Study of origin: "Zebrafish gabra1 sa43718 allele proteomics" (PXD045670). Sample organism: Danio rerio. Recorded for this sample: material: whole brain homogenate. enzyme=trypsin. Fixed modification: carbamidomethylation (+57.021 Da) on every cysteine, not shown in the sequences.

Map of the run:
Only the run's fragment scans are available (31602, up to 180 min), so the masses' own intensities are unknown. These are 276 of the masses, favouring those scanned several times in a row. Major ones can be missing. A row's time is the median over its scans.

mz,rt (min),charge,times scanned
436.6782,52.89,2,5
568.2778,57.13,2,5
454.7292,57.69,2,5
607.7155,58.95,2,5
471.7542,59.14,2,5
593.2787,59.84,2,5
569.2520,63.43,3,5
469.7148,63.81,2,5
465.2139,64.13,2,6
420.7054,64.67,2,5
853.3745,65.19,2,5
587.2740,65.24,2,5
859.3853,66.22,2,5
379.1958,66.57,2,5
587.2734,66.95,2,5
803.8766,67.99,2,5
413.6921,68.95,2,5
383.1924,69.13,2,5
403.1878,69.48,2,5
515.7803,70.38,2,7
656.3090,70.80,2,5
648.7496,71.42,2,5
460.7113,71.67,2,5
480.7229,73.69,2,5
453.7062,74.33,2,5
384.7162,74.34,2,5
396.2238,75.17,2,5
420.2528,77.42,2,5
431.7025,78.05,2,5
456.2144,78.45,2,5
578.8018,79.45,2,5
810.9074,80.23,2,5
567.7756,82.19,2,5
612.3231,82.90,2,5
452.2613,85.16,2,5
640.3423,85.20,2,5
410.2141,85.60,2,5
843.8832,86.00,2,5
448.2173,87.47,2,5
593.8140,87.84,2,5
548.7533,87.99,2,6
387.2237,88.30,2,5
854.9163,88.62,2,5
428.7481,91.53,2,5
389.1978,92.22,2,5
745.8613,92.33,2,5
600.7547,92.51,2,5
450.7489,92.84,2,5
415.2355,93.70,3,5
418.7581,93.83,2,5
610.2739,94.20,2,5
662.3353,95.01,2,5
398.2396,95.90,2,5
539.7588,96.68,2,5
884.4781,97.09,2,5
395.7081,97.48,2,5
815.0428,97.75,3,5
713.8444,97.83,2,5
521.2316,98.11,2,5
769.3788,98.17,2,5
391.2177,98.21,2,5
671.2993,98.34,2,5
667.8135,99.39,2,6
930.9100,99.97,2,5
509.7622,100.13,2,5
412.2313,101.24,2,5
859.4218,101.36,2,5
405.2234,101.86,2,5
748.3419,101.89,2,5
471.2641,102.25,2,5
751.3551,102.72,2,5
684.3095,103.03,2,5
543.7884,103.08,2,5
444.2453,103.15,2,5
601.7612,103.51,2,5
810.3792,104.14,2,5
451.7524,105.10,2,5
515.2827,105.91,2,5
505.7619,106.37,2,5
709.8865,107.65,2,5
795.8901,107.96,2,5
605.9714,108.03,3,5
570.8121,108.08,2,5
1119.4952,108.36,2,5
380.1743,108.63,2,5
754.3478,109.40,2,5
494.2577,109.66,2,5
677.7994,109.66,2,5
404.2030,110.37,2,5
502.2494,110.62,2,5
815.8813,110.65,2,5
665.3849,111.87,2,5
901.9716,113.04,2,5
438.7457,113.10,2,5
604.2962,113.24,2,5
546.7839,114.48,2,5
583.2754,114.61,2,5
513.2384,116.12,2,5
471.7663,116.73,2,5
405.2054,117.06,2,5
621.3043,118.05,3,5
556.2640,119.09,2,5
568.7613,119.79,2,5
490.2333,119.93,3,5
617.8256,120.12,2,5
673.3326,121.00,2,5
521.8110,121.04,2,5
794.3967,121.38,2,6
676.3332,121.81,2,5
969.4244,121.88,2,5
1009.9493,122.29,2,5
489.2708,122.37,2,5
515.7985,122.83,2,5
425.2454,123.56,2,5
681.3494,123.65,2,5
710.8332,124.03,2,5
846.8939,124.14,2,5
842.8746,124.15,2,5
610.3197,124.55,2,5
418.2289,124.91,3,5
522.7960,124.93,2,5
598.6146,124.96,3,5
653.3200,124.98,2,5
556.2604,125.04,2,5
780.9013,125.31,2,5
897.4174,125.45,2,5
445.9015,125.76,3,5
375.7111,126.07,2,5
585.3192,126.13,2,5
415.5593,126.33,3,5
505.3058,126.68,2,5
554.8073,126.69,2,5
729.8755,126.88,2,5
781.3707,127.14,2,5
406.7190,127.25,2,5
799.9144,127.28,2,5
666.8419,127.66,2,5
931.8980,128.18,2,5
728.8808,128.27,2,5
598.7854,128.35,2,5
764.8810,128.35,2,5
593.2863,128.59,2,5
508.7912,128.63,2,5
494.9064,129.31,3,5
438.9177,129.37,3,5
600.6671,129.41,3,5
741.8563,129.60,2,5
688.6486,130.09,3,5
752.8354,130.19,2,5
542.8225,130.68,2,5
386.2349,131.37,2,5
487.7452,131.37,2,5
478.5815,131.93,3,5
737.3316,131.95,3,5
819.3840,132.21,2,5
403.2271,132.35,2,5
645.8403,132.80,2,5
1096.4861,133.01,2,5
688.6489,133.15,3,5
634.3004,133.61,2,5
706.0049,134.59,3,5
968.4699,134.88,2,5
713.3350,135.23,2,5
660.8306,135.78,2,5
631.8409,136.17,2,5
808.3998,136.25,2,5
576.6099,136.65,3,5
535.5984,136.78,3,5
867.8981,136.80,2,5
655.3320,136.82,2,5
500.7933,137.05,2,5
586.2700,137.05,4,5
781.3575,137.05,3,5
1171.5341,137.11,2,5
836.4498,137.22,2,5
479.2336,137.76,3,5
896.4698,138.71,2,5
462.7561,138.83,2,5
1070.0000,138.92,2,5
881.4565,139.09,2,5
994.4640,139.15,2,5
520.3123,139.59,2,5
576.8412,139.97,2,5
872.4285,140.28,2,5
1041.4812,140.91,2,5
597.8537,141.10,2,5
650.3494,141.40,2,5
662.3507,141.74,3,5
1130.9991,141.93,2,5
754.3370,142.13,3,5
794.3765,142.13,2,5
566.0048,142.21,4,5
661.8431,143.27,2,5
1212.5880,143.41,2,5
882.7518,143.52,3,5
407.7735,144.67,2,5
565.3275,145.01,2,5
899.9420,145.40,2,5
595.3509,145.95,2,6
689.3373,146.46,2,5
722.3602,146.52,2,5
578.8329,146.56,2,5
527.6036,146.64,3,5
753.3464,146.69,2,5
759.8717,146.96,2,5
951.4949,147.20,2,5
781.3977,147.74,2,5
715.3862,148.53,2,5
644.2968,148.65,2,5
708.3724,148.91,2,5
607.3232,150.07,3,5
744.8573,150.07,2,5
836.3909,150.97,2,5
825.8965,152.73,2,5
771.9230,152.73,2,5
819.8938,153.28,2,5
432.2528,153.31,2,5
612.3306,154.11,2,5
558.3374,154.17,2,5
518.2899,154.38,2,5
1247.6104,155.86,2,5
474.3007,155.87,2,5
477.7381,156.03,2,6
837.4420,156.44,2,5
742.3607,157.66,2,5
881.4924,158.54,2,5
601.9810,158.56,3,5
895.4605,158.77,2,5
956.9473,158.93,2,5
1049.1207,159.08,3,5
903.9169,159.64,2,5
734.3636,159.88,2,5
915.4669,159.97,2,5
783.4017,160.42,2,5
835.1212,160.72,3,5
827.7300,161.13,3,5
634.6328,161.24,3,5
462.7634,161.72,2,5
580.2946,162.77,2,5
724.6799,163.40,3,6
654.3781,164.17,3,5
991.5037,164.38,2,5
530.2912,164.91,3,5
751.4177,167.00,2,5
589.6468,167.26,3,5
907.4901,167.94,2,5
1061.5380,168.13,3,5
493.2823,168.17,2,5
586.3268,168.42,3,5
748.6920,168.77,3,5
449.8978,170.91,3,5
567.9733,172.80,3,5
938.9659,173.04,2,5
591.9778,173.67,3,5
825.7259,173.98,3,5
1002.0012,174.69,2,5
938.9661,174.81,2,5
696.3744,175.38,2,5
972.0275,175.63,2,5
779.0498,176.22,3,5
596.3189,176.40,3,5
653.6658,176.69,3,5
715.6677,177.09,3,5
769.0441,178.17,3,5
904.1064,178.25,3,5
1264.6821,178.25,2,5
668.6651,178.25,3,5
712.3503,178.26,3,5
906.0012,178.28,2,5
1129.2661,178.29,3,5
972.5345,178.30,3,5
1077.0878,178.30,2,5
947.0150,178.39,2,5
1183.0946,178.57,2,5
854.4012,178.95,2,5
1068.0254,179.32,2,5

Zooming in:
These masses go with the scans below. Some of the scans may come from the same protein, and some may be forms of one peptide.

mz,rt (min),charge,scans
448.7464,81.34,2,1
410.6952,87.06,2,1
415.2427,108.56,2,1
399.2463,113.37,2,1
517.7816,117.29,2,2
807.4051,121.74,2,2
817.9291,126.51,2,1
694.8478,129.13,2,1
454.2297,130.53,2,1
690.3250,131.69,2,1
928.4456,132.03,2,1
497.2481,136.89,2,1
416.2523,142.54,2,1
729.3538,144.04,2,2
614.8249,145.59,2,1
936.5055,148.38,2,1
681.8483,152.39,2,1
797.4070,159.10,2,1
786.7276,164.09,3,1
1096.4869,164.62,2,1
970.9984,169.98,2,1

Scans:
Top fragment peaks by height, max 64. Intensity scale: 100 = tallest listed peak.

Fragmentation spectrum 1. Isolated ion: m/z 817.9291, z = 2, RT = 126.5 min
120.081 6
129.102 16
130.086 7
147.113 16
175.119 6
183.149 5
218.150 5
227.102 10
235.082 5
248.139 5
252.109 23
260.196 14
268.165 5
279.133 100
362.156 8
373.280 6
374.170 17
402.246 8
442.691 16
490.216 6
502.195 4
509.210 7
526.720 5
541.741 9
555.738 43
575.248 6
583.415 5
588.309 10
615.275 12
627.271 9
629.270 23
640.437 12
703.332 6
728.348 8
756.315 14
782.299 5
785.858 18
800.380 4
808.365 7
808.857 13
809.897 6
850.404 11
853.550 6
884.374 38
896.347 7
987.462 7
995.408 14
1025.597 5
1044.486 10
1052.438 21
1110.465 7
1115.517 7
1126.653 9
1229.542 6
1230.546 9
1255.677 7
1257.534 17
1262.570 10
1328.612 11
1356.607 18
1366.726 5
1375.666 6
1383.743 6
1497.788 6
Best match: HNQETGDNVGPLIIK (prob. 0.99)
Protein: CDGSH iron sulfur domain 1 (cisd1, Q6PGY7)
Annotation:
| m/z | ion |
|---|---|
| 252.109 | b2 |
| 1052.438 | b10 |
| 129.102 | y1-H2O |
| 147.113 | y1 |
| 260.196 | y2 |
| 995.408 | b9 |
| 640.437 | y6 |
| 1262.570 | b12 |
| 1126.653 | y11 |
| 362.156 | b3-H2O |
| 130.086 | y1-NH3 |
| 1255.677 | y12 |
| 896.347 | b8 |
| 509.210 | b4 |
| 1383.743 | y13 |
| 1497.788 | y14 |
| 853.550 | y8 |
| 1375.666 | b13 |
| 373.280 | y3 |
| 575.248 | b11^2 |
| 583.415 | y5 |
| 782.299 | b7 |
| 526.720 | b10^2 |
| 1366.726 | y13-NH3 |
| 268.165 | internal-GPL |
| 235.082 | b2-NH3 |
| 1025.597 | y10 |

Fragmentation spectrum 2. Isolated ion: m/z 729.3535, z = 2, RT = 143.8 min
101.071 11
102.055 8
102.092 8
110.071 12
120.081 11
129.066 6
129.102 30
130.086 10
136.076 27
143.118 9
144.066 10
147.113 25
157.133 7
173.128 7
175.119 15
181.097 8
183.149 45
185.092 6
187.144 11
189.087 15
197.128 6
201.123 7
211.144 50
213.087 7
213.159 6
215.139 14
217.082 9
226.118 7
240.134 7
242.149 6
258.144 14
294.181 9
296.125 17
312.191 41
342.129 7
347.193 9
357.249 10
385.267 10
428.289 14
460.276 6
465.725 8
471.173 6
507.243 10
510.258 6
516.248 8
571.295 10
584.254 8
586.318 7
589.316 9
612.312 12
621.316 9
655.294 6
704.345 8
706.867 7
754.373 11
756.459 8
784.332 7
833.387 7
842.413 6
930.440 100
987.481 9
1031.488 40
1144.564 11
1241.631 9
Best match: DTPLTPEDELAEK (prob. 0.99)
Protein: Eukaryotic translation initiation factor 3 subunit J-A (eif3ja, Q7SXU0)
Annotation:
| m/z | ion |
|---|---|
| 930.440 | y8 |
| 211.144 | internal-PL |
| 183.149 | internal-PL-CO |
| 312.191 | internal-TPL |
| 1031.488 | y9 |
| 129.102 | y1-H2O |
| 147.113 | y1 |
| 296.125 | b3-H2O |
| 189.087 | a2 |
| 258.144 | y2-H2O |
| 215.139 | internal-LT |
| 612.312 | y11-H2O^2 |
| 187.144 | internal-LT-CO |
| 1144.564 | y10 |
| 130.086 | y1-NH3 |
| 507.243 | y9-H2O^2 |
| 1241.631 | y11 |
| 621.316 | y11^2 |
| 347.193 | y3 |
| 294.181 | internal-TPL-H2O |
| 589.316 | y5 |
| 217.082 | b2 |
| 584.254 | internal-PEDEL |
| 465.725 | y8^2 |
| 704.345 | y6 |
| 102.055 | imm E |
| 516.248 | y9^2 |
| 342.129 | internal-PED |
| 833.387 | y7 |
| 197.128 | internal-LT-H2O |
| 655.294 | internal-PEDELA |
| 471.173 | internal-PEDE |
| 460.276 | y4 |
| 510.258 | b5-H2O |

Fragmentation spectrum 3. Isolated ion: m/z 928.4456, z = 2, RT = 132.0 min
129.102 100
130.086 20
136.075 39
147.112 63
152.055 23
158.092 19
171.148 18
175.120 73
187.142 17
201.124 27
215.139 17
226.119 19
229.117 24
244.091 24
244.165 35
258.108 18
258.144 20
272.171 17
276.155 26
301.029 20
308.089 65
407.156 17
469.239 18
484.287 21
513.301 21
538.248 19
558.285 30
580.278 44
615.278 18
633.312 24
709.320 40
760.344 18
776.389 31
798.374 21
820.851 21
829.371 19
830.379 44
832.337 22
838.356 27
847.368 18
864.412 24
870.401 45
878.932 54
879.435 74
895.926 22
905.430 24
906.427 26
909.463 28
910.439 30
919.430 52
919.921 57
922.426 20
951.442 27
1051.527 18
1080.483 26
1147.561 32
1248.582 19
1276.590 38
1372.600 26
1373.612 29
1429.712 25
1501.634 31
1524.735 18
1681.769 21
Best match: VVREYEELEENYQR (prob. 0.99)
Protein: Pyruvate carboxylase (pcxa, A0A0R4IFJ4)
Annotation:
| m/z | ion |
|---|---|
| 175.120 | y1 |
| 919.921 | parent-NH3^2 |
| 919.430 | parent-H2O^2 |
| 870.401 | y13-NH3^2 |
| 580.278 | y4 |
| 709.320 | y5 |
| 136.075 | imm Y |
| 1276.590 | b10 |
| 1147.561 | b9 |
| 1501.634 | y11 |
| 776.389 | b6 |
| 1373.612 | b11-NH3 |
| 951.442 | y7 |
| 838.356 | y6 |
| 1080.483 | y8 |
| 906.427 | b7 13C |
| 1372.600 | y10 |
| 905.430 | b7 |
| 1681.769 | b13 |
| 484.287 | b4 |
| 820.851 | y12-NH3^2 |
| 829.371 | y12^2 |
| 158.092 | y1-NH3 |
| 171.148 | a2 |
| 407.156 | internal-ENY |

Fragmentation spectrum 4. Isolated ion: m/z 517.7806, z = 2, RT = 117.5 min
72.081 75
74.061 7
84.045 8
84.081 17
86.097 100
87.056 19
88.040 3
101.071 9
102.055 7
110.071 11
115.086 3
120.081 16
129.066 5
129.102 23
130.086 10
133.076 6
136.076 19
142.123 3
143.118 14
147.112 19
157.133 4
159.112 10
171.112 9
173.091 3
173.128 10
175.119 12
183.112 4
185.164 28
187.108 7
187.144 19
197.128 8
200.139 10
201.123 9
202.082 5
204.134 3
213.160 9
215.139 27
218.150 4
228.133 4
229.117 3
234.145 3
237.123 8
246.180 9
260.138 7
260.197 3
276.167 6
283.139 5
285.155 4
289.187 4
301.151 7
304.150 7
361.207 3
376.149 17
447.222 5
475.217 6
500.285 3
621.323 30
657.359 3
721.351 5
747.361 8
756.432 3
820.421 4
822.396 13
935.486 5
Best match: LTVNIM[Oxidation]EAK (prob. 0.80)
Protein: a variant or close relative of Synaptotagmin-2 isoform X1 (syt2a, A0AC58INT1), if the peptide is right
Annotation:
| m/z | ion |
|---|---|
| 86.097 | imm L/I |
| 72.081 | imm V |
| 215.139 | b2 |
| 129.102 | y1-H2O |
| 87.056 | imm N |
| 147.112 | y1 |
| 187.144 | a2 |
| 84.081 | imm K-NH3 |
| 130.086 | y1-NH3 |
| 200.139 | y2-H2O |
| 201.123 | y2-NH3 |
| 197.128 | b2-H2O |
| 84.045 | imm E-H2O |
| 102.055 | imm E |
| 74.061 | imm T |
| 721.351 | y6 |
| 820.421 | y7 |
| 218.150 | y2 |
| 657.359 | y6-CH4SO |

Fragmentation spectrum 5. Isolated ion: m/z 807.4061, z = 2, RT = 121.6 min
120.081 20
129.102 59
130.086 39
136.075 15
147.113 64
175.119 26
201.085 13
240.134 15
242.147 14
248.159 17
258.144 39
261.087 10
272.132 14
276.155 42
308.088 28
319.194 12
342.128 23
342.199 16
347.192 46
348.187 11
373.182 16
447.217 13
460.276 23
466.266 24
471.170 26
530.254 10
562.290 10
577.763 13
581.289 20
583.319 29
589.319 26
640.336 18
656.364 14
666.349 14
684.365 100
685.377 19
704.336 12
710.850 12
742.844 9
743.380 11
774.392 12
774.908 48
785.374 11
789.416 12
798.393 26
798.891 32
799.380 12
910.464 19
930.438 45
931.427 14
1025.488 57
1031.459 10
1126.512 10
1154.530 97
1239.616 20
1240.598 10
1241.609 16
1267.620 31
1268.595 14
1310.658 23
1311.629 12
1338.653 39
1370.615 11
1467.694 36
Relative to scan 2, this peptide measures about 156.11 Da heavier. The peaks in common include scan 2's y1, y3, y4, y5 and y8. Moved by the same mass: scan 2's b2 to 373.182 (b3 here).
Best match: RDTPLTPEDELAEK (prob. 0.99)
Protein: Eukaryotic translation initiation factor 3 subunit J-A (eif3ja, Q7SXU0)
Annotation:
| m/z | ion |
|---|---|
| 684.365 | b6 |
| 1154.530 | b10 |
| 147.113 | y1 |
| 129.102 | y1-H2O |
| 1025.488 | b9 |
| 347.192 | y3 |
| 930.438 | y8 |
| 276.155 | y2 |
| 130.086 | y1-NH3 |
| 1338.653 | b12 |
| 258.144 | y2-H2O |
| 1467.694 | b13 |
| 798.891 | parent-NH3^2 |
| 1267.620 | b11 |
| 583.319 | b5 |
| 798.393 | parent-H2O^2 |
| 589.319 | y5 |
| 471.170 | internal-PEDE |
| 342.128 | internal-PED |
| 1310.658 | a12 |
| 460.276 | y4 |
| 1239.616 | a11 |
| 910.464 | b8 |
| 373.182 | b3 |
| 272.132 | b2 |
| 666.349 | b6-H2O |
| 577.763 | b10^2 |
| 201.085 | internal-AE |
| 447.217 | b8-NH3^2 |

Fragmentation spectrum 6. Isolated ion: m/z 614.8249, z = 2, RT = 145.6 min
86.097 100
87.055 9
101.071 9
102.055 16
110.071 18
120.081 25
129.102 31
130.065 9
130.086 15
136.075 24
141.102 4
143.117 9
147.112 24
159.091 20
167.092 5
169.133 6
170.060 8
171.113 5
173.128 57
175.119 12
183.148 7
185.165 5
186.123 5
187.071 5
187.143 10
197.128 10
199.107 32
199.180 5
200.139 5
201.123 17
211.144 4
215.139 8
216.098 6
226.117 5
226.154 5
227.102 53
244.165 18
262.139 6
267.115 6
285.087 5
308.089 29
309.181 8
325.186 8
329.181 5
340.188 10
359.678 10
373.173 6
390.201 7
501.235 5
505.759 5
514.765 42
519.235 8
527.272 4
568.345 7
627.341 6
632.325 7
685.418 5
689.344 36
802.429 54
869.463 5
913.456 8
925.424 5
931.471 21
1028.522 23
Best match: SLPELGLEQDK (prob. 0.99)
Protein: a variant or close relative of Pyruvate carboxylase (pcxa, A0A0R4IFJ4)
Annotation:
| m/z | ion |
|---|---|
| 86.097 | imm L/I |
| 173.128 | a2 |
| 802.429 | y7 |
| 227.102 | internal-PE |
| 514.765 | y9^2 |
| 689.344 | y6 |
| 199.107 | internal-PE-CO |
| 129.102 | y1-H2O |
| 147.112 | y1 |
| 1028.522 | y9 |
| 931.471 | y8 |
| 201.123 | b2 |
| 102.055 | imm E |
| 130.086 | y1-NH3 |
| 340.188 | internal-LPE |
| 101.071 | imm Q |
| 143.117 | internal-LG-CO |
| 913.456 | y8-H2O |
| 519.235 | y4 |
| 183.148 | internal-LP-CO |
| 390.201 | y3 |
| 632.325 | y5 |
| 373.173 | y3-NH3 |
| 262.139 | y2 |
| 505.759 | y9-H2O^2 |
| 171.113 | internal-LG |
| 211.144 | internal-LP |

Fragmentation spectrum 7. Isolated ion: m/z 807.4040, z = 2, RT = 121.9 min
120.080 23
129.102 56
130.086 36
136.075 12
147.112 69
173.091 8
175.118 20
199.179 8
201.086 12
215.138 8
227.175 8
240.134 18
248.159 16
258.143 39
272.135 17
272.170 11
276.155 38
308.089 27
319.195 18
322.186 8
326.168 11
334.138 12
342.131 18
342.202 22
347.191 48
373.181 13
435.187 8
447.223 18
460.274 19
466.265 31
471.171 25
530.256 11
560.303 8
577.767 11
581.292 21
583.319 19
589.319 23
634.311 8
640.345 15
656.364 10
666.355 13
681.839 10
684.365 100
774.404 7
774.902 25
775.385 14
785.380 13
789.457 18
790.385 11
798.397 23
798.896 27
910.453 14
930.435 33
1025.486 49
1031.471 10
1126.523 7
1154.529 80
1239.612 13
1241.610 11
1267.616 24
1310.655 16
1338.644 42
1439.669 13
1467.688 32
Same precursor as scan 5 and at about the same time. The peaks in common include that scan's b12, b13, y1, y2, y3, y4, y5 and y8.
Best match: RDTPLTPEDELAEK (prob. 0.99)
Protein: Eukaryotic translation initiation factor 3 subunit J-A (eif3ja, Q7SXU0)
Annotation:
| m/z | ion |
|---|---|
| 684.365 | b6 |
| 1154.529 | b10 |
| 147.112 | y1 |
| 129.102 | y1-H2O |
| 1025.486 | b9 |
| 347.191 | y3 |
| 1338.644 | b12 |
| 258.143 | y2-H2O |
| 276.155 | y2 |
| 130.086 | y1-NH3 |
| 930.435 | y8 |
| 1467.688 | b13 |
| 798.896 | parent-NH3^2 |
| 471.171 | internal-PEDE |
| 1267.616 | b11 |
| 589.319 | y5 |
| 798.397 | parent-H2O^2 |
| 460.274 | y4 |
| 583.319 | b5 |
| 342.131 | internal-PED |
| 447.223 | b8-NH3^2 |
| 272.135 | b2 |
| 1310.655 | a12 |
| 910.453 | b8 |
| 1439.669 | y13-H2O |
| 373.181 | b3 |
| 666.355 | b6-H2O |
| 1239.612 | a11 |
| 201.086 | internal-AE |
| 577.767 | b10^2 |
| 1241.610 | y11 |
| 1031.471 | y9 |
| 215.138 | internal-LT |
| 173.091 | internal-AE-CO |
| 634.311 | b11^2 |

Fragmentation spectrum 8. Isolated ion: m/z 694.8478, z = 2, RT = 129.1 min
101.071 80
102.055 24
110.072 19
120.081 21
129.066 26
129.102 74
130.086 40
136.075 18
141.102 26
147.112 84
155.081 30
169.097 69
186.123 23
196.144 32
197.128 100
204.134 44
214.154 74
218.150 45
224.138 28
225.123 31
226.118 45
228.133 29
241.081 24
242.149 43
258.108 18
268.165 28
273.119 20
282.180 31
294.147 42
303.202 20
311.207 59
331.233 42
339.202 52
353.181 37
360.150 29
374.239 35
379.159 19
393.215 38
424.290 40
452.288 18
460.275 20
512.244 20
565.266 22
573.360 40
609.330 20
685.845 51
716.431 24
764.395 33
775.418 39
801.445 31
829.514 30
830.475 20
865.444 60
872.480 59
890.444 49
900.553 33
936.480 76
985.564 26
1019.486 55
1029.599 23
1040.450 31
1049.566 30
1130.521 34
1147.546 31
Best match: QLQEDSDLELAK (prob. 0.99)
Protein: Eukaryotic translation initiation factor 3 subunit J-A (eif3ja, Q7SXU0)
Annotation:
| m/z | ion |
|---|---|
| 147.112 | y1 |
| 101.071 | a1 |
| 129.102 | y1-H2O |
| 214.154 | a2 |
| 1019.486 | y9 |
| 685.845 | parent-H2O^2 |
| 890.444 | y8 |
| 218.150 | y2 |
| 242.149 | b2 |
| 331.233 | y3 |
| 573.360 | y5 |
| 130.086 | y1-NH3 |
| 775.418 | y7 |
| 353.181 | b3-NH3 |
| 1130.521 | y10-NH3 |
| 225.123 | b2-NH3 |
| 1147.546 | y10 |
| 1040.450 | b9-H2O |
| 224.138 | b2-H2O |
| 102.055 | imm E |
| 565.266 | y10-H2O^2 |
| 460.275 | y4 |
Probable second peptide in the scan: LGPALATGNTVVM[Oxidation]K, charge 2, m/z 694.39; its peaks: b3 268.165, y2 294.147, b4 339.202, y3 393.215, b5 452.288, y7 764.395, y8 865.444, y9 936.480, y10 1049.566

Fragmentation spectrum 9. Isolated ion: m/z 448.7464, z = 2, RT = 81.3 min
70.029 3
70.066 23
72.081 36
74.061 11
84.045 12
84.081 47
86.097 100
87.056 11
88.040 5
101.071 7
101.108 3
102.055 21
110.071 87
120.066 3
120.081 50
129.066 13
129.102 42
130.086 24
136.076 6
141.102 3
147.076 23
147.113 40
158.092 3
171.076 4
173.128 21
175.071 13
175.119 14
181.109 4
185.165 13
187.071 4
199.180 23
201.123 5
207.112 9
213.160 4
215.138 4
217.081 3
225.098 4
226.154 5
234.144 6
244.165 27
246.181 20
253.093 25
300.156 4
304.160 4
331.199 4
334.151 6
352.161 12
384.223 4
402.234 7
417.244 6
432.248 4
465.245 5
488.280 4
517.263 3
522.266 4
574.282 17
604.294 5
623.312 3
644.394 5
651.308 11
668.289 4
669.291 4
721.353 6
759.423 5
Best match: HDVIGEVK (prob. 0.99)
Protein: Synaptotagmin-2 isoform X1 (syt2a, A0AC58INT1)
Annotation:
| m/z | ion |
|---|---|
| 86.097 | imm L/I |
| 110.071 | imm H |
| 84.081 | imm K-NH3 |
| 129.102 | y1-H2O |
| 147.113 | y1 |
| 72.081 | imm V |
| 253.093 | b2 |
| 130.086 | y1-NH3 |
| 102.055 | imm E |
| 246.181 | y2 |
| 185.165 | internal-VI-CO |
| 84.045 | imm E-H2O |
| 352.161 | b3 |
| 651.308 | b6 |
| 334.151 | b3-H2O |
| 465.245 | b4 |
| 759.423 | y7 |
| 88.040 | imm D |
| 644.394 | y6 |
| 522.266 | b5 |
| 213.160 | internal-VI |
| 225.098 | a2 |
| 432.248 | y4 |
| 300.156 | internal-IGE |
| 187.071 | internal-GE |
| 623.312 | a6 |
| 101.108 | imm K |

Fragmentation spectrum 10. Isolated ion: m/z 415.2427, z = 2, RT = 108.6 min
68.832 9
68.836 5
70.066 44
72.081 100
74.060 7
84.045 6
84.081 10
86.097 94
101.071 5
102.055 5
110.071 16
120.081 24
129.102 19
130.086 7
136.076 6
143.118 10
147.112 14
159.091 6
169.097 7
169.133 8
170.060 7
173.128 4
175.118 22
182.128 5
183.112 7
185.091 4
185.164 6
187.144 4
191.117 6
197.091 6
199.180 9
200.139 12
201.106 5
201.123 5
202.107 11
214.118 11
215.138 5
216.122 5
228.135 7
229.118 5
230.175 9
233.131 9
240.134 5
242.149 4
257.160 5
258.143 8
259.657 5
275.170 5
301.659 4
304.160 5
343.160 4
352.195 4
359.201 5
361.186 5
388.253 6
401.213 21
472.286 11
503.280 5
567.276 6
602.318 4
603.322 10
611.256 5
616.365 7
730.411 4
Best match: VNLDLQK (prob. 0.99)
Protein: CDGSH iron sulfur domain 1 (cisd1, Q6PGY7)
Annotation:
| m/z | ion |
|---|---|
| 72.081 | imm V |
| 86.097 | imm L/I |
| 129.102 | y1-H2O |
| 147.112 | y1 |
| 214.118 | b2 |
| 84.081 | imm K-NH3 |
| 258.143 | y2-NH3 |
| 616.365 | y5 |
| 130.086 | y1-NH3 |
| 388.253 | y3 |
| 84.045 | imm Q-NH3 |
| 197.091 | b2-NH3 |
| 503.280 | y4 |
| 257.160 | y2-H2O |
| 275.170 | y2 |
| 101.071 | imm Q |
| 730.411 | y6 |
| 343.160 | internal-NLD |

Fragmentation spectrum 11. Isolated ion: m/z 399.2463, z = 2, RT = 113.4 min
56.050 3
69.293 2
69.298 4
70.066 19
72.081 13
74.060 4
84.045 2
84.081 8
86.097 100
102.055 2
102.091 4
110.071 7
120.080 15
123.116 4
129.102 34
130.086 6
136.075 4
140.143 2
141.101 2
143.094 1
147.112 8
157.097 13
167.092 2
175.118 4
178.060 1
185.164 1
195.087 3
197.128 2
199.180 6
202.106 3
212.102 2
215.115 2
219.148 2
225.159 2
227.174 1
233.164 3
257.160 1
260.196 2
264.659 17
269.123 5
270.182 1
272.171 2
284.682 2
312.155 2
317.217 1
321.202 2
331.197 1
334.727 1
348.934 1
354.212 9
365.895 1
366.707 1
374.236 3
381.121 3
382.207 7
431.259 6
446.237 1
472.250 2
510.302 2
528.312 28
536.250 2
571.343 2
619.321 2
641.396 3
Best match: GVLPGGGLK (prob. 0.99)
Protein: Eukaryotic translation initiation factor 3 subunit J-A (eif3ja, Q7SXU0)
Annotation:
| m/z | ion |
|---|---|
| 86.097 | imm L/I |
| 129.102 | a2 |
| 528.312 | y6 |
| 70.066 | imm P |
| 264.659 | y6^2 |
| 157.097 | b2 |
| 72.081 | imm V |
| 147.112 | y1 |
| 84.081 | imm K-NH3 |
| 382.207 | internal-PGGGL |
| 431.259 | y5 |
| 130.086 | y1-NH3 |
| 269.123 | internal-PGGG |
| 374.236 | y4 |
| 641.396 | y7 |
| 321.202 | y7^2 |
| 212.102 | internal-PGG |
| 260.196 | y2 |
| 270.182 | b3 |
| 317.217 | y3 |

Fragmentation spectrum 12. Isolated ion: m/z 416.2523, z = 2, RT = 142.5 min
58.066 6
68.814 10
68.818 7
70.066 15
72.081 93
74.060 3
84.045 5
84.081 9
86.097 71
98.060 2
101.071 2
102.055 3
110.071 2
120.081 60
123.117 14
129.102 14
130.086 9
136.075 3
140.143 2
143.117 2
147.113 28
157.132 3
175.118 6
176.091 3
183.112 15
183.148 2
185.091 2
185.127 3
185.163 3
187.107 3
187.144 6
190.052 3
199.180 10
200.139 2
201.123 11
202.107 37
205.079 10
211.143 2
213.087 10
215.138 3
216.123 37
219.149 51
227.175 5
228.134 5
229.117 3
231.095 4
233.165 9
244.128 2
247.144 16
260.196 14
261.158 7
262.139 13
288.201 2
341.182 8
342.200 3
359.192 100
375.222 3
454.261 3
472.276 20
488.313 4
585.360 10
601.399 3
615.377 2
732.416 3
Best match: VFILPDK (prob. 0.99)
Protein: Synaptotagmin-2 isoform X1 (syt2a, A0AC58INT1)
Annotation:
| m/z | ion |
|---|---|
| 359.192 | y3 |
| 72.081 | imm V |
| 86.097 | imm L/I |
| 120.081 | imm F |
| 219.149 | a2 |
| 147.113 | y1 |
| 472.276 | y4 |
| 247.144 | b2 |
| 70.066 | imm P |
| 129.102 | y1-H2O |
| 262.139 | y2 |
| 199.180 | internal-IL-CO |
| 585.360 | y5 |
| 213.087 | internal-PD |
| 84.081 | imm K-NH3 |
| 233.165 | internal-FI-CO |
| 130.086 | y1-NH3 |
| 341.182 | y3-H2O |
| 261.158 | internal-FI |
| 227.175 | internal-IL |
| 454.261 | y4-H2O |
| 244.128 | y2-H2O |
| 211.143 | internal-LP |
| 183.148 | internal-LP-CO |
| 185.091 | internal-PD-CO |

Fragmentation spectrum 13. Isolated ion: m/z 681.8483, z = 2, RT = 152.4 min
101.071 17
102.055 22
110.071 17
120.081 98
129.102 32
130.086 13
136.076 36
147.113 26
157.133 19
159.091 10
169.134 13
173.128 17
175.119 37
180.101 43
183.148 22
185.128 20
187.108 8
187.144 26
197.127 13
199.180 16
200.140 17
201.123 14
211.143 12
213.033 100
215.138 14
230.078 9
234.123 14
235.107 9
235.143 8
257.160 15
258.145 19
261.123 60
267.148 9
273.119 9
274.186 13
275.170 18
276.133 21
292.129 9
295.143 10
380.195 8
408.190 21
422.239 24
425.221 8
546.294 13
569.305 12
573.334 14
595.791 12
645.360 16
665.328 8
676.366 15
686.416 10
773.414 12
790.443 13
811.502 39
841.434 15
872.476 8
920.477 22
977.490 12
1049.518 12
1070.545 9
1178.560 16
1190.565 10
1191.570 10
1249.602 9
Best match: IAEEFQVELER (prob. 0.99)
Protein: a variant or close relative of Pyruvate carboxylase (pcxa, A0A0R4IFJ4)
Annotation:
| m/z | ion |
|---|---|
| 120.081 | imm F |
| 175.119 | y1 |
| 920.477 | y7 |
| 102.055 | imm E |
| 185.128 | b2 |
| 157.133 | a2 |
| 101.071 | imm Q |
| 645.360 | y5 |
| 1178.560 | y9 |
| 546.294 | y4 |
| 1049.518 | y8 |
| 773.414 | y6 |
| 1249.602 | y10 |

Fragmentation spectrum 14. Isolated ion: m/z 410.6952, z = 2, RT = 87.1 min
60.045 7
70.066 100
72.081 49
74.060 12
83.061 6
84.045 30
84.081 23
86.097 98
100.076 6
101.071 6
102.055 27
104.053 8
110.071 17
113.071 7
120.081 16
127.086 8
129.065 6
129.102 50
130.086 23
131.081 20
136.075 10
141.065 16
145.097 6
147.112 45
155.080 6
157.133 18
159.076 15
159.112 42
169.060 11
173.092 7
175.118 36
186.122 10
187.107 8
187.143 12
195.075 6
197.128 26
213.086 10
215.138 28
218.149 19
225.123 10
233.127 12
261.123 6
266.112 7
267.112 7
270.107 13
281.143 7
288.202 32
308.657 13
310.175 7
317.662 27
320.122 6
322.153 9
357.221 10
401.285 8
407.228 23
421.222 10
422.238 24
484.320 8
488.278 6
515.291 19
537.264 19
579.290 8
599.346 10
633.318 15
Best match: EGPDGFAK (prob. 0.99)
Protein: Pyruvate carboxylase (pcxa, A0A0R4IFJ4)
Annotation:
| m/z | ion |
|---|---|
| 70.066 | imm P |
| 129.102 | y1-H2O |
| 147.112 | y1 |
| 84.045 | imm E-H2O |
| 317.662 | y6^2 |
| 102.055 | a1 |
| 422.238 | y4 |
| 130.086 | y1-NH3 |
| 84.081 | imm K-NH3 |
| 537.264 | y5 |
| 218.149 | y2 |
| 120.081 | imm F |
| 159.076 | a2 |
| 308.657 | y6-H2O^2 |
| 270.107 | internal-GPD |
| 169.060 | b2-H2O |
| 266.112 | b3-H2O |
| 320.122 | internal-DGF |

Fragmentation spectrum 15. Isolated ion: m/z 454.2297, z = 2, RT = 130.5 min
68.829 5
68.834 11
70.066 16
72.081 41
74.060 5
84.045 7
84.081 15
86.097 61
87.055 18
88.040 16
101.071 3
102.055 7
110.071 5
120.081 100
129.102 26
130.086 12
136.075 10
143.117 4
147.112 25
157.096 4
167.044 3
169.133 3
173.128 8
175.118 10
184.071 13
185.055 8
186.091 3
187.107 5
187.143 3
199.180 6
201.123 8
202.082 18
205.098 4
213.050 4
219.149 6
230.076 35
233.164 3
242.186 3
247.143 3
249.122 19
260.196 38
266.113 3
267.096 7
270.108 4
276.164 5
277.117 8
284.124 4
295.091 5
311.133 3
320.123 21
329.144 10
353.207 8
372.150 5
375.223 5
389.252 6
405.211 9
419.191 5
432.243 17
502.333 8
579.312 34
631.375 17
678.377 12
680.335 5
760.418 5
Best match: NDVFGDIK (prob. 0.99)
Protein: Synaptotagmin-2 isoform X1 (syt2a, A0AC58INT1)
Annotation:
| m/z | ion |
|---|---|
| 120.081 | imm F |
| 86.097 | imm L/I |
| 72.081 | imm V |
| 260.196 | y2 |
| 230.076 | b2 |
| 579.312 | y5 |
| 129.102 | y1-H2O |
| 147.112 | y1 |
| 320.123 | internal-FGD |
| 87.055 | a1 |
| 202.082 | a2 |
| 432.243 | y4 |
| 88.040 | imm D |
| 84.081 | imm K-NH3 |
| 130.086 | y1-NH3 |
| 678.377 | y6 |
| 329.144 | b3 |
| 219.149 | internal-VF-CO |
| 419.191 | internal-DVFG |
| 375.223 | y3 |
| 205.098 | internal-FG |
| 213.050 | b2-NH3 |
| 247.143 | internal-VF |
| 242.186 | y2-H2O |
| 311.133 | b3-H2O |

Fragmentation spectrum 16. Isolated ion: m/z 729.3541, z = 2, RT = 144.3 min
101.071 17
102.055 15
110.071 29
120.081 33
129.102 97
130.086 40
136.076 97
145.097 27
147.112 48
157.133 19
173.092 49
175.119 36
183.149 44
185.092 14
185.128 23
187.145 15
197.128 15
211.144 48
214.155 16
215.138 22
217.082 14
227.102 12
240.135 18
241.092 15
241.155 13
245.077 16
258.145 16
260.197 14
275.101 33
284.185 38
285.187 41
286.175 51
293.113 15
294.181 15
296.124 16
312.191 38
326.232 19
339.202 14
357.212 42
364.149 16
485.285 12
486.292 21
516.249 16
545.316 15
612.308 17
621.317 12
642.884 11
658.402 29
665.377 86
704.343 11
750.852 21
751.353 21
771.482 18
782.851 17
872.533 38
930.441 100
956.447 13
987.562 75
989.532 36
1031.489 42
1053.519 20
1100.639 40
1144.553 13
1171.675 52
Same precursor as scan 2 and at about the same time. The peaks in common include that scan's b2, y1, y6, y8, y9, y9^2 and y11^2.
Best match: DTPLTPEDELAEK (prob. 0.99)
Protein: Eukaryotic translation initiation factor 3 subunit J-A (eif3ja, Q7SXU0)
Annotation:
| m/z | ion |
|---|---|
| 930.441 | y8 |
| 129.102 | y1-H2O |
| 147.112 | y1 |
| 1031.489 | y9 |
| 130.086 | y1-NH3 |
| 612.308 | y11-H2O^2 |
| 296.124 | b3-H2O |
| 516.249 | y9^2 |
| 258.145 | y2-H2O |
| 102.055 | imm E |
| 217.082 | b2 |
| 621.317 | y11^2 |
| 704.343 | y6 |
Probable second peptide in the scan: TAIAIDTIINQKR, charge 2, m/z 728.93; its peaks: b2 173.092, y1 175.119, b3 286.175, b4 357.212, y4 545.316, y5 658.402, y6 771.482, y7 872.533, y8 987.562, y9 1100.639, y10 1171.675

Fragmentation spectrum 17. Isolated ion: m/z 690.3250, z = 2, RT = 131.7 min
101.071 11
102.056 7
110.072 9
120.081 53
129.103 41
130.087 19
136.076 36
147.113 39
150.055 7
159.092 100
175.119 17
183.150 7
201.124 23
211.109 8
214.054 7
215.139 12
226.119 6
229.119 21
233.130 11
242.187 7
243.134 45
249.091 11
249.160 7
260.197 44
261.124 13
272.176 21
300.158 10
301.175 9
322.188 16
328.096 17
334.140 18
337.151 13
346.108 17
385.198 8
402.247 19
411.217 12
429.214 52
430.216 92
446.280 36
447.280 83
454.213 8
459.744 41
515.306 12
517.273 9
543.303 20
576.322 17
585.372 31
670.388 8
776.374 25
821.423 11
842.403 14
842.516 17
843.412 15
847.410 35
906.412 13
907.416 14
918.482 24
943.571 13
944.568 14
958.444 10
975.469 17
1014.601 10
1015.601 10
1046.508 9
Best match: ADFAQACVDAGVR (prob. 0.99)
Protein: Pyruvate carboxylase (pcxa, A0A0R4IFJ4)
Annotation:
| m/z | ion |
|---|---|
| 120.081 | imm F |
| 847.410 | y8 |
| 776.374 | y7 |
| 402.247 | y4 |
| 334.140 | b3 |
| 175.119 | y1 |
| 975.469 | y9 |
| 101.071 | imm Q |
| 958.444 | y9-NH3 |
| 1046.508 | y10 |
| 517.273 | y5 |

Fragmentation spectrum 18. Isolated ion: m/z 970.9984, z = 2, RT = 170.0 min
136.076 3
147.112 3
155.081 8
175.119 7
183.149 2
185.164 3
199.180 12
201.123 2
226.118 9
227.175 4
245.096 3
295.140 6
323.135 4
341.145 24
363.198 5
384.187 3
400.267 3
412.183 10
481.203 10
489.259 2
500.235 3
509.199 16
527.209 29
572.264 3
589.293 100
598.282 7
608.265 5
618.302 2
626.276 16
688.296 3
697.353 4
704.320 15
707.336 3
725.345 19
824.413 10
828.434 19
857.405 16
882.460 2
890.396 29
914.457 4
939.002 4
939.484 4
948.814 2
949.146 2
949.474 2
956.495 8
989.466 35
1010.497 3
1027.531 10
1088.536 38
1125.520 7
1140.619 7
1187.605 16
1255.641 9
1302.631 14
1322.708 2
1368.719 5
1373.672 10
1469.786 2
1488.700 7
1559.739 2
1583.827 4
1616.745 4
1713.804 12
Best match: IPM[Oxidation]NTLDLAQPIEQWR (prob. 0.99)
Protein: Synaptotagmin-2 isoform X1 (syt2a, A0AC58INT1)
Annotation:
| m/z | ion |
|---|---|
| 828.434 | y6 |
| 857.405 | y14-NH3^2 |
| 1713.804 | y14-NH3 |
| 1027.531 | y8 |
| 1255.641 | y10 |
| 956.495 | y7 |
| 1140.619 | y9 |
| 175.119 | y1 |
| 1368.719 | y11 |
| 939.002 | parent-CH4SO^2 |
| 1583.827 | y13 |
| 939.484 | y7-NH3 |
| 914.457 | b8 |
| 1010.497 | y8-NH3 |
| 183.149 | a2 |
| 1469.786 | y12 |
| 618.302 | y4 |
| 489.259 | y3 |
Probable second peptide in the scan: IIPGADADVVVWDPESTR, charge 2, m/z 970.49; its peaks: b2 227.175, y3 363.198, y5 589.293, y6 704.320, y7 890.396, y8 989.466, y9 1088.536, y10 1187.605, y11 1302.631, y12 1373.672, y13 1488.700, y14 1559.739, y15 1616.745

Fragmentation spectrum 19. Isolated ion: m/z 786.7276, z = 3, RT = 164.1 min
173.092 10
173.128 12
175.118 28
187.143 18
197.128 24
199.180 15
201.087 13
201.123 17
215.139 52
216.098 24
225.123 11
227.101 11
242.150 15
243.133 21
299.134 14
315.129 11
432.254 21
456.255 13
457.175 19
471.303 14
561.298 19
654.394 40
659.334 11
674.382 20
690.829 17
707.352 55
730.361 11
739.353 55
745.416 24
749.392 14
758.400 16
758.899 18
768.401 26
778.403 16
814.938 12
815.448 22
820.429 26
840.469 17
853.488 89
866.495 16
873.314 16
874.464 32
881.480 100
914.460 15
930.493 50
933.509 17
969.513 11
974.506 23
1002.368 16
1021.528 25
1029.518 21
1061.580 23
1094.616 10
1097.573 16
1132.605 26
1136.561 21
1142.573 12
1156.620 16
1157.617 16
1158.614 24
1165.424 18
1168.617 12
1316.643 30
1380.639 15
Best match: IEGRPGASLPPM[Oxidation]DFEALESGLR (prob. 0.99)
Protein: a variant or close relative of Pyruvate carboxylase (pcxa, A0A0R4IFJ4)
Annotation:
| m/z | ion |
|---|---|
| 881.480 | b9 |
| 853.488 | a9 |
| 707.352 | y13-CH4SO^2 |
| 739.353 | y13^2 |
| 215.139 | a2 |
| 874.464 | y8 |
| 1316.643 | y12-CH4SO |
| 175.118 | y1 |
| 768.401 | b8 |
| 1021.528 | y9 |
| 216.098 | internal-GAS |
| 745.416 | y7 |
| 1136.561 | y10 |
| 243.133 | b2 |
| 432.254 | y4 |
| 674.382 | y6 |
| 457.175 | internal-PPM[Oxidation]D |
| 561.298 | y5 |
| 690.829 | y12^2 |
| 1380.639 | y12 |
| 456.255 | b4 |
| 225.123 | b2-H2O |

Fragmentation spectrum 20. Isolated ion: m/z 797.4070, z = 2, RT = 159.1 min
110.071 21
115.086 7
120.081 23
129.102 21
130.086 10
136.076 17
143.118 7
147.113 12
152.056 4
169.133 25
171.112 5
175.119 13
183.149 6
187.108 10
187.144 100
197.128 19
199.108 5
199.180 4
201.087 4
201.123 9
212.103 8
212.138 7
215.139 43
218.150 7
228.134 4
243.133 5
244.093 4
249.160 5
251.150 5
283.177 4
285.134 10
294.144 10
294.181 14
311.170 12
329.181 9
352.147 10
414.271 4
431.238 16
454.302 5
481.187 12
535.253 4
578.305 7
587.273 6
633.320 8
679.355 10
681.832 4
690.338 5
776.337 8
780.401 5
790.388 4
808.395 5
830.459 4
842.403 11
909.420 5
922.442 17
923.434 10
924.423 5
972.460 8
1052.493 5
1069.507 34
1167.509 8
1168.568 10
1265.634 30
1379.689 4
Best match: TLNPVFNETFHFK (prob. 0.99)
Protein: Synaptotagmin-2 isoform X1 (syt2a, A0AC58INT1)
Annotation:
| m/z | ion |
|---|---|
| 187.144 | a2 |
| 215.139 | b2 |
| 1069.507 | y8 |
| 1265.634 | y10 |
| 120.081 | imm F |
| 110.071 | imm H |
| 129.102 | y1-H2O |
| 197.128 | b2-H2O |
| 922.442 | y7 |
| 431.238 | y3 |
| 294.181 | y2 |
| 311.170 | b3-H2O |
| 147.113 | y1 |
| 285.134 | internal-FH |
| 130.086 | y1-NH3 |
| 679.355 | y5 |
| 1168.568 | y9 |
| 329.181 | b3 |
| 633.320 | y10^2 |
| 212.103 | internal-NP |
| 578.305 | y4 |
| 808.395 | y6 |
| 690.338 | y11^2 |
| 1052.493 | y8-NH3 |
| 228.134 | internal-LN |
| 535.253 | y8^2 |
| 681.832 | y11-NH3^2 |
| 244.093 | internal-NE |
| 790.388 | y6-H2O |

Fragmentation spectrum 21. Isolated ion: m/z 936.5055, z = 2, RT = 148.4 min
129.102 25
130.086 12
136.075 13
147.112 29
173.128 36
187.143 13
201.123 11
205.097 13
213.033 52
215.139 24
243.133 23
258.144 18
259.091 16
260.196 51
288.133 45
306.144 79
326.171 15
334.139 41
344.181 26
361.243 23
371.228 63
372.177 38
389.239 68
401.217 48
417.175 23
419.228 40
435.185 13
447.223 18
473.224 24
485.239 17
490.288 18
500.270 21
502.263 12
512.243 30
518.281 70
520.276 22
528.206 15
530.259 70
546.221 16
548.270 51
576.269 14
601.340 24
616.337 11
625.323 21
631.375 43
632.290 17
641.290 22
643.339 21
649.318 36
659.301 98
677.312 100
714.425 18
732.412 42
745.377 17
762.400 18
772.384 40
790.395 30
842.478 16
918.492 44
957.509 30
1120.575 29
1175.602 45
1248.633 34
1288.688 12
Best match: SQILSGTLPQDELTELK (prob. 0.90)
Protein: Dedicator of cytokinesis protein 1 isoform X1 (dock1, A0AC58GW59)
Annotation:
| m/z | ion |
|---|---|
| 389.239 | y3 |
| 371.228 | y3-H2O |
| 260.196 | y2 |
| 732.412 | y6 |
| 147.112 | y1 |
| 129.102 | y1-H2O |
| 490.288 | y4 |
| 130.086 | y1-NH3 |

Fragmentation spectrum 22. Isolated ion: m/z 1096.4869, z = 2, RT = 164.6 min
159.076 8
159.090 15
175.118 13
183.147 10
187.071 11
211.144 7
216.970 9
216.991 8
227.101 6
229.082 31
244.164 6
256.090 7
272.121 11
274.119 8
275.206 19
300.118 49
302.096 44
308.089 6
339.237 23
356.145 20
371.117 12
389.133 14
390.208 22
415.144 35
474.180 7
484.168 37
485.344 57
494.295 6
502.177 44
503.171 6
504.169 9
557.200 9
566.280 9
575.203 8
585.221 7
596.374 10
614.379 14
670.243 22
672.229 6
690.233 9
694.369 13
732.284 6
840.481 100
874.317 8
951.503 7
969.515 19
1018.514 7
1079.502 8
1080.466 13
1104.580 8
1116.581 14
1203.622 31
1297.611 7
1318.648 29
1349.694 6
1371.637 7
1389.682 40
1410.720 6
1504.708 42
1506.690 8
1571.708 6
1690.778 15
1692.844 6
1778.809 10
Best match: [Acetyl]-ADADSWDADSFEPEEPIKK (prob. 0.99)
Protein: Eukaryotic translation initiation factor 3 subunit J-A (eif3ja, Q7SXU0)
Annotation:
| m/z | ion |
|---|---|
| 840.481 | y7 |
| 485.344 | y4 |
| 300.118 | b3 |
| 302.096 | internal-DAD |
| 502.177 | b5 |
| 1504.708 | y13 |
| 1389.682 | y12 |
| 484.168 | b5-H2O |
| 415.144 | b4 |
| 229.082 | b2 |
| 1203.622 | y10 |
| 1318.648 | y11 |
| 339.237 | internal-PIK |
| 670.243 | b6-H2O |
| 356.145 | internal-EPE |
| 275.206 | y2 |
| 969.515 | y8 |
| 1690.778 | y14 |
| 159.090 | imm W |
| 1116.581 | y9 |
| 614.379 | y5 |
| 694.369 | internal-PEEPIK |
| 187.071 | internal-DA |
| 272.121 | a3 |
| 183.147 | internal-PI-CO |
| 596.374 | y5-H2O |
| 504.169 | internal-DSWD |
| 566.280 | internal-PEEPI |
| 159.076 | internal-DA-CO |
| 274.119 | internal-SW |
| 874.317 | b8 |
| 211.144 | internal-PI |
| 474.180 | a5 |
| 951.503 | y8-H2O |
| 227.101 | internal-EP |

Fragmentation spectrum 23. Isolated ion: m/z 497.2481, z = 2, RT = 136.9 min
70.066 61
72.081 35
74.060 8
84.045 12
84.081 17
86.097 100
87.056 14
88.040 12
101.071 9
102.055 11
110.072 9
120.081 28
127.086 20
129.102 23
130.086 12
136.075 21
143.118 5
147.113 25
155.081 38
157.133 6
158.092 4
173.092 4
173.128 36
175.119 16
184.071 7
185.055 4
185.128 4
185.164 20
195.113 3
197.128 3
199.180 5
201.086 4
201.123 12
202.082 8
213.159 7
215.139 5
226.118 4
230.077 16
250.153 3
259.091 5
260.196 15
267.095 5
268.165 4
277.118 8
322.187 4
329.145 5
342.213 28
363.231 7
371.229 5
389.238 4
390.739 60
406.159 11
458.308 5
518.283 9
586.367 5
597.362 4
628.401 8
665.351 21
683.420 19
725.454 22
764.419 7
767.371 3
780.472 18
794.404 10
Best match: NDVFEEIK (prob. 0.99)
Protein: a variant or close relative of Synaptotagmin-2 isoform X1 (syt2a, A0AC58INT1)
Annotation:
| m/z | ion |
|---|---|
| 86.097 | imm L/I |
| 72.081 | imm V |
| 120.081 | imm F |
| 147.113 | y1 |
| 129.102 | y1-H2O |
| 665.351 | y5 |
| 84.081 | imm K-NH3 |
| 230.077 | b2 |
| 260.196 | y2 |
| 87.056 | a1 |
| 130.086 | y1-NH3 |
| 88.040 | imm D |
| 84.045 | imm E-H2O |
| 102.055 | imm E |
| 406.159 | internal-FEE |
| 518.283 | y4 |
| 202.082 | a2 |
| 764.419 | y6 |
| 371.229 | y3-H2O |
| 329.145 | b3 |
| 389.238 | y3 |

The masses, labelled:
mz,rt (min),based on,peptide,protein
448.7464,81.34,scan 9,HDVIGEVK,syt2a
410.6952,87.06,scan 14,EGPDGFAK,pcxa
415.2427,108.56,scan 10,VNLDLQK,cisd1
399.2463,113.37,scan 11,GVLPGGGLK,eif3ja
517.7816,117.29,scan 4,LTVNIM[Oxidation]EAK (uncertain),"a variant or close relative of syt2a, if the peptide is right"
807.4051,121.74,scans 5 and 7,RDTPLTPEDELAEK,eif3ja
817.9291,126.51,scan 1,HNQETGDNVGPLIIK,cisd1
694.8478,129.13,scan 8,QLQEDSDLELAK,eif3ja
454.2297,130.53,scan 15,NDVFGDIK,syt2a
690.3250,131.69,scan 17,ADFAQACVDAGVR,pcxa
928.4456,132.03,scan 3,VVREYEELEENYQR,pcxa
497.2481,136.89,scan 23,NDVFEEIK,a variant or close relative of syt2a
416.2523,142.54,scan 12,VFILPDK,syt2a
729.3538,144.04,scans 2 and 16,DTPLTPEDELAEK,eif3ja
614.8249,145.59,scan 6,SLPELGLEQDK,a variant or close relative of pcxa
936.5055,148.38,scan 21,SQILSGTLPQDELTELK,dock1
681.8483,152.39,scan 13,IAEEFQVELER,a variant or close relative of pcxa
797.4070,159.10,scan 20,TLNPVFNETFHFK,syt2a
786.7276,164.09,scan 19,IEGRPGASLPPM[Oxidation]DFEALESGLR,a variant or close relative of pcxa
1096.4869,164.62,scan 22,[Acetyl]-ADADSWDADSFEPEEPIKK,eif3ja
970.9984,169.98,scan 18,IPM[Oxidation]NTLDLAQPIEQWR,syt2a

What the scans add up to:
- Scans 1 and 10: 2 peptides of CDGSH iron sulfur domain 1 (cisd1, Q6PGY7). These scans cover residues 44-50 and 89-103 of its 107 residues.
- Scans 2, 5, 7, 8, 11, 16 and 22: 5 peptides of Eukaryotic translation initiation factor 3 subunit J-A (eif3ja, Q7SXU0). These scans cover residues 2-20, 94-107, 112-123 and 216-224 of its 249 residues.
- Scans 3, 6, 13, 14, 17 and 19: 6 peptides of Pyruvate carboxylase (pcxa, A0A0R4IFJ4) or of its close relatives.
- Scans 9, 12, 15, 18, 20 and 23: 6 peptides of Synaptotagmin-2 isoform X1 (syt2a, A0AC58INT1) or of its close relatives. Scan 4 may belong here too.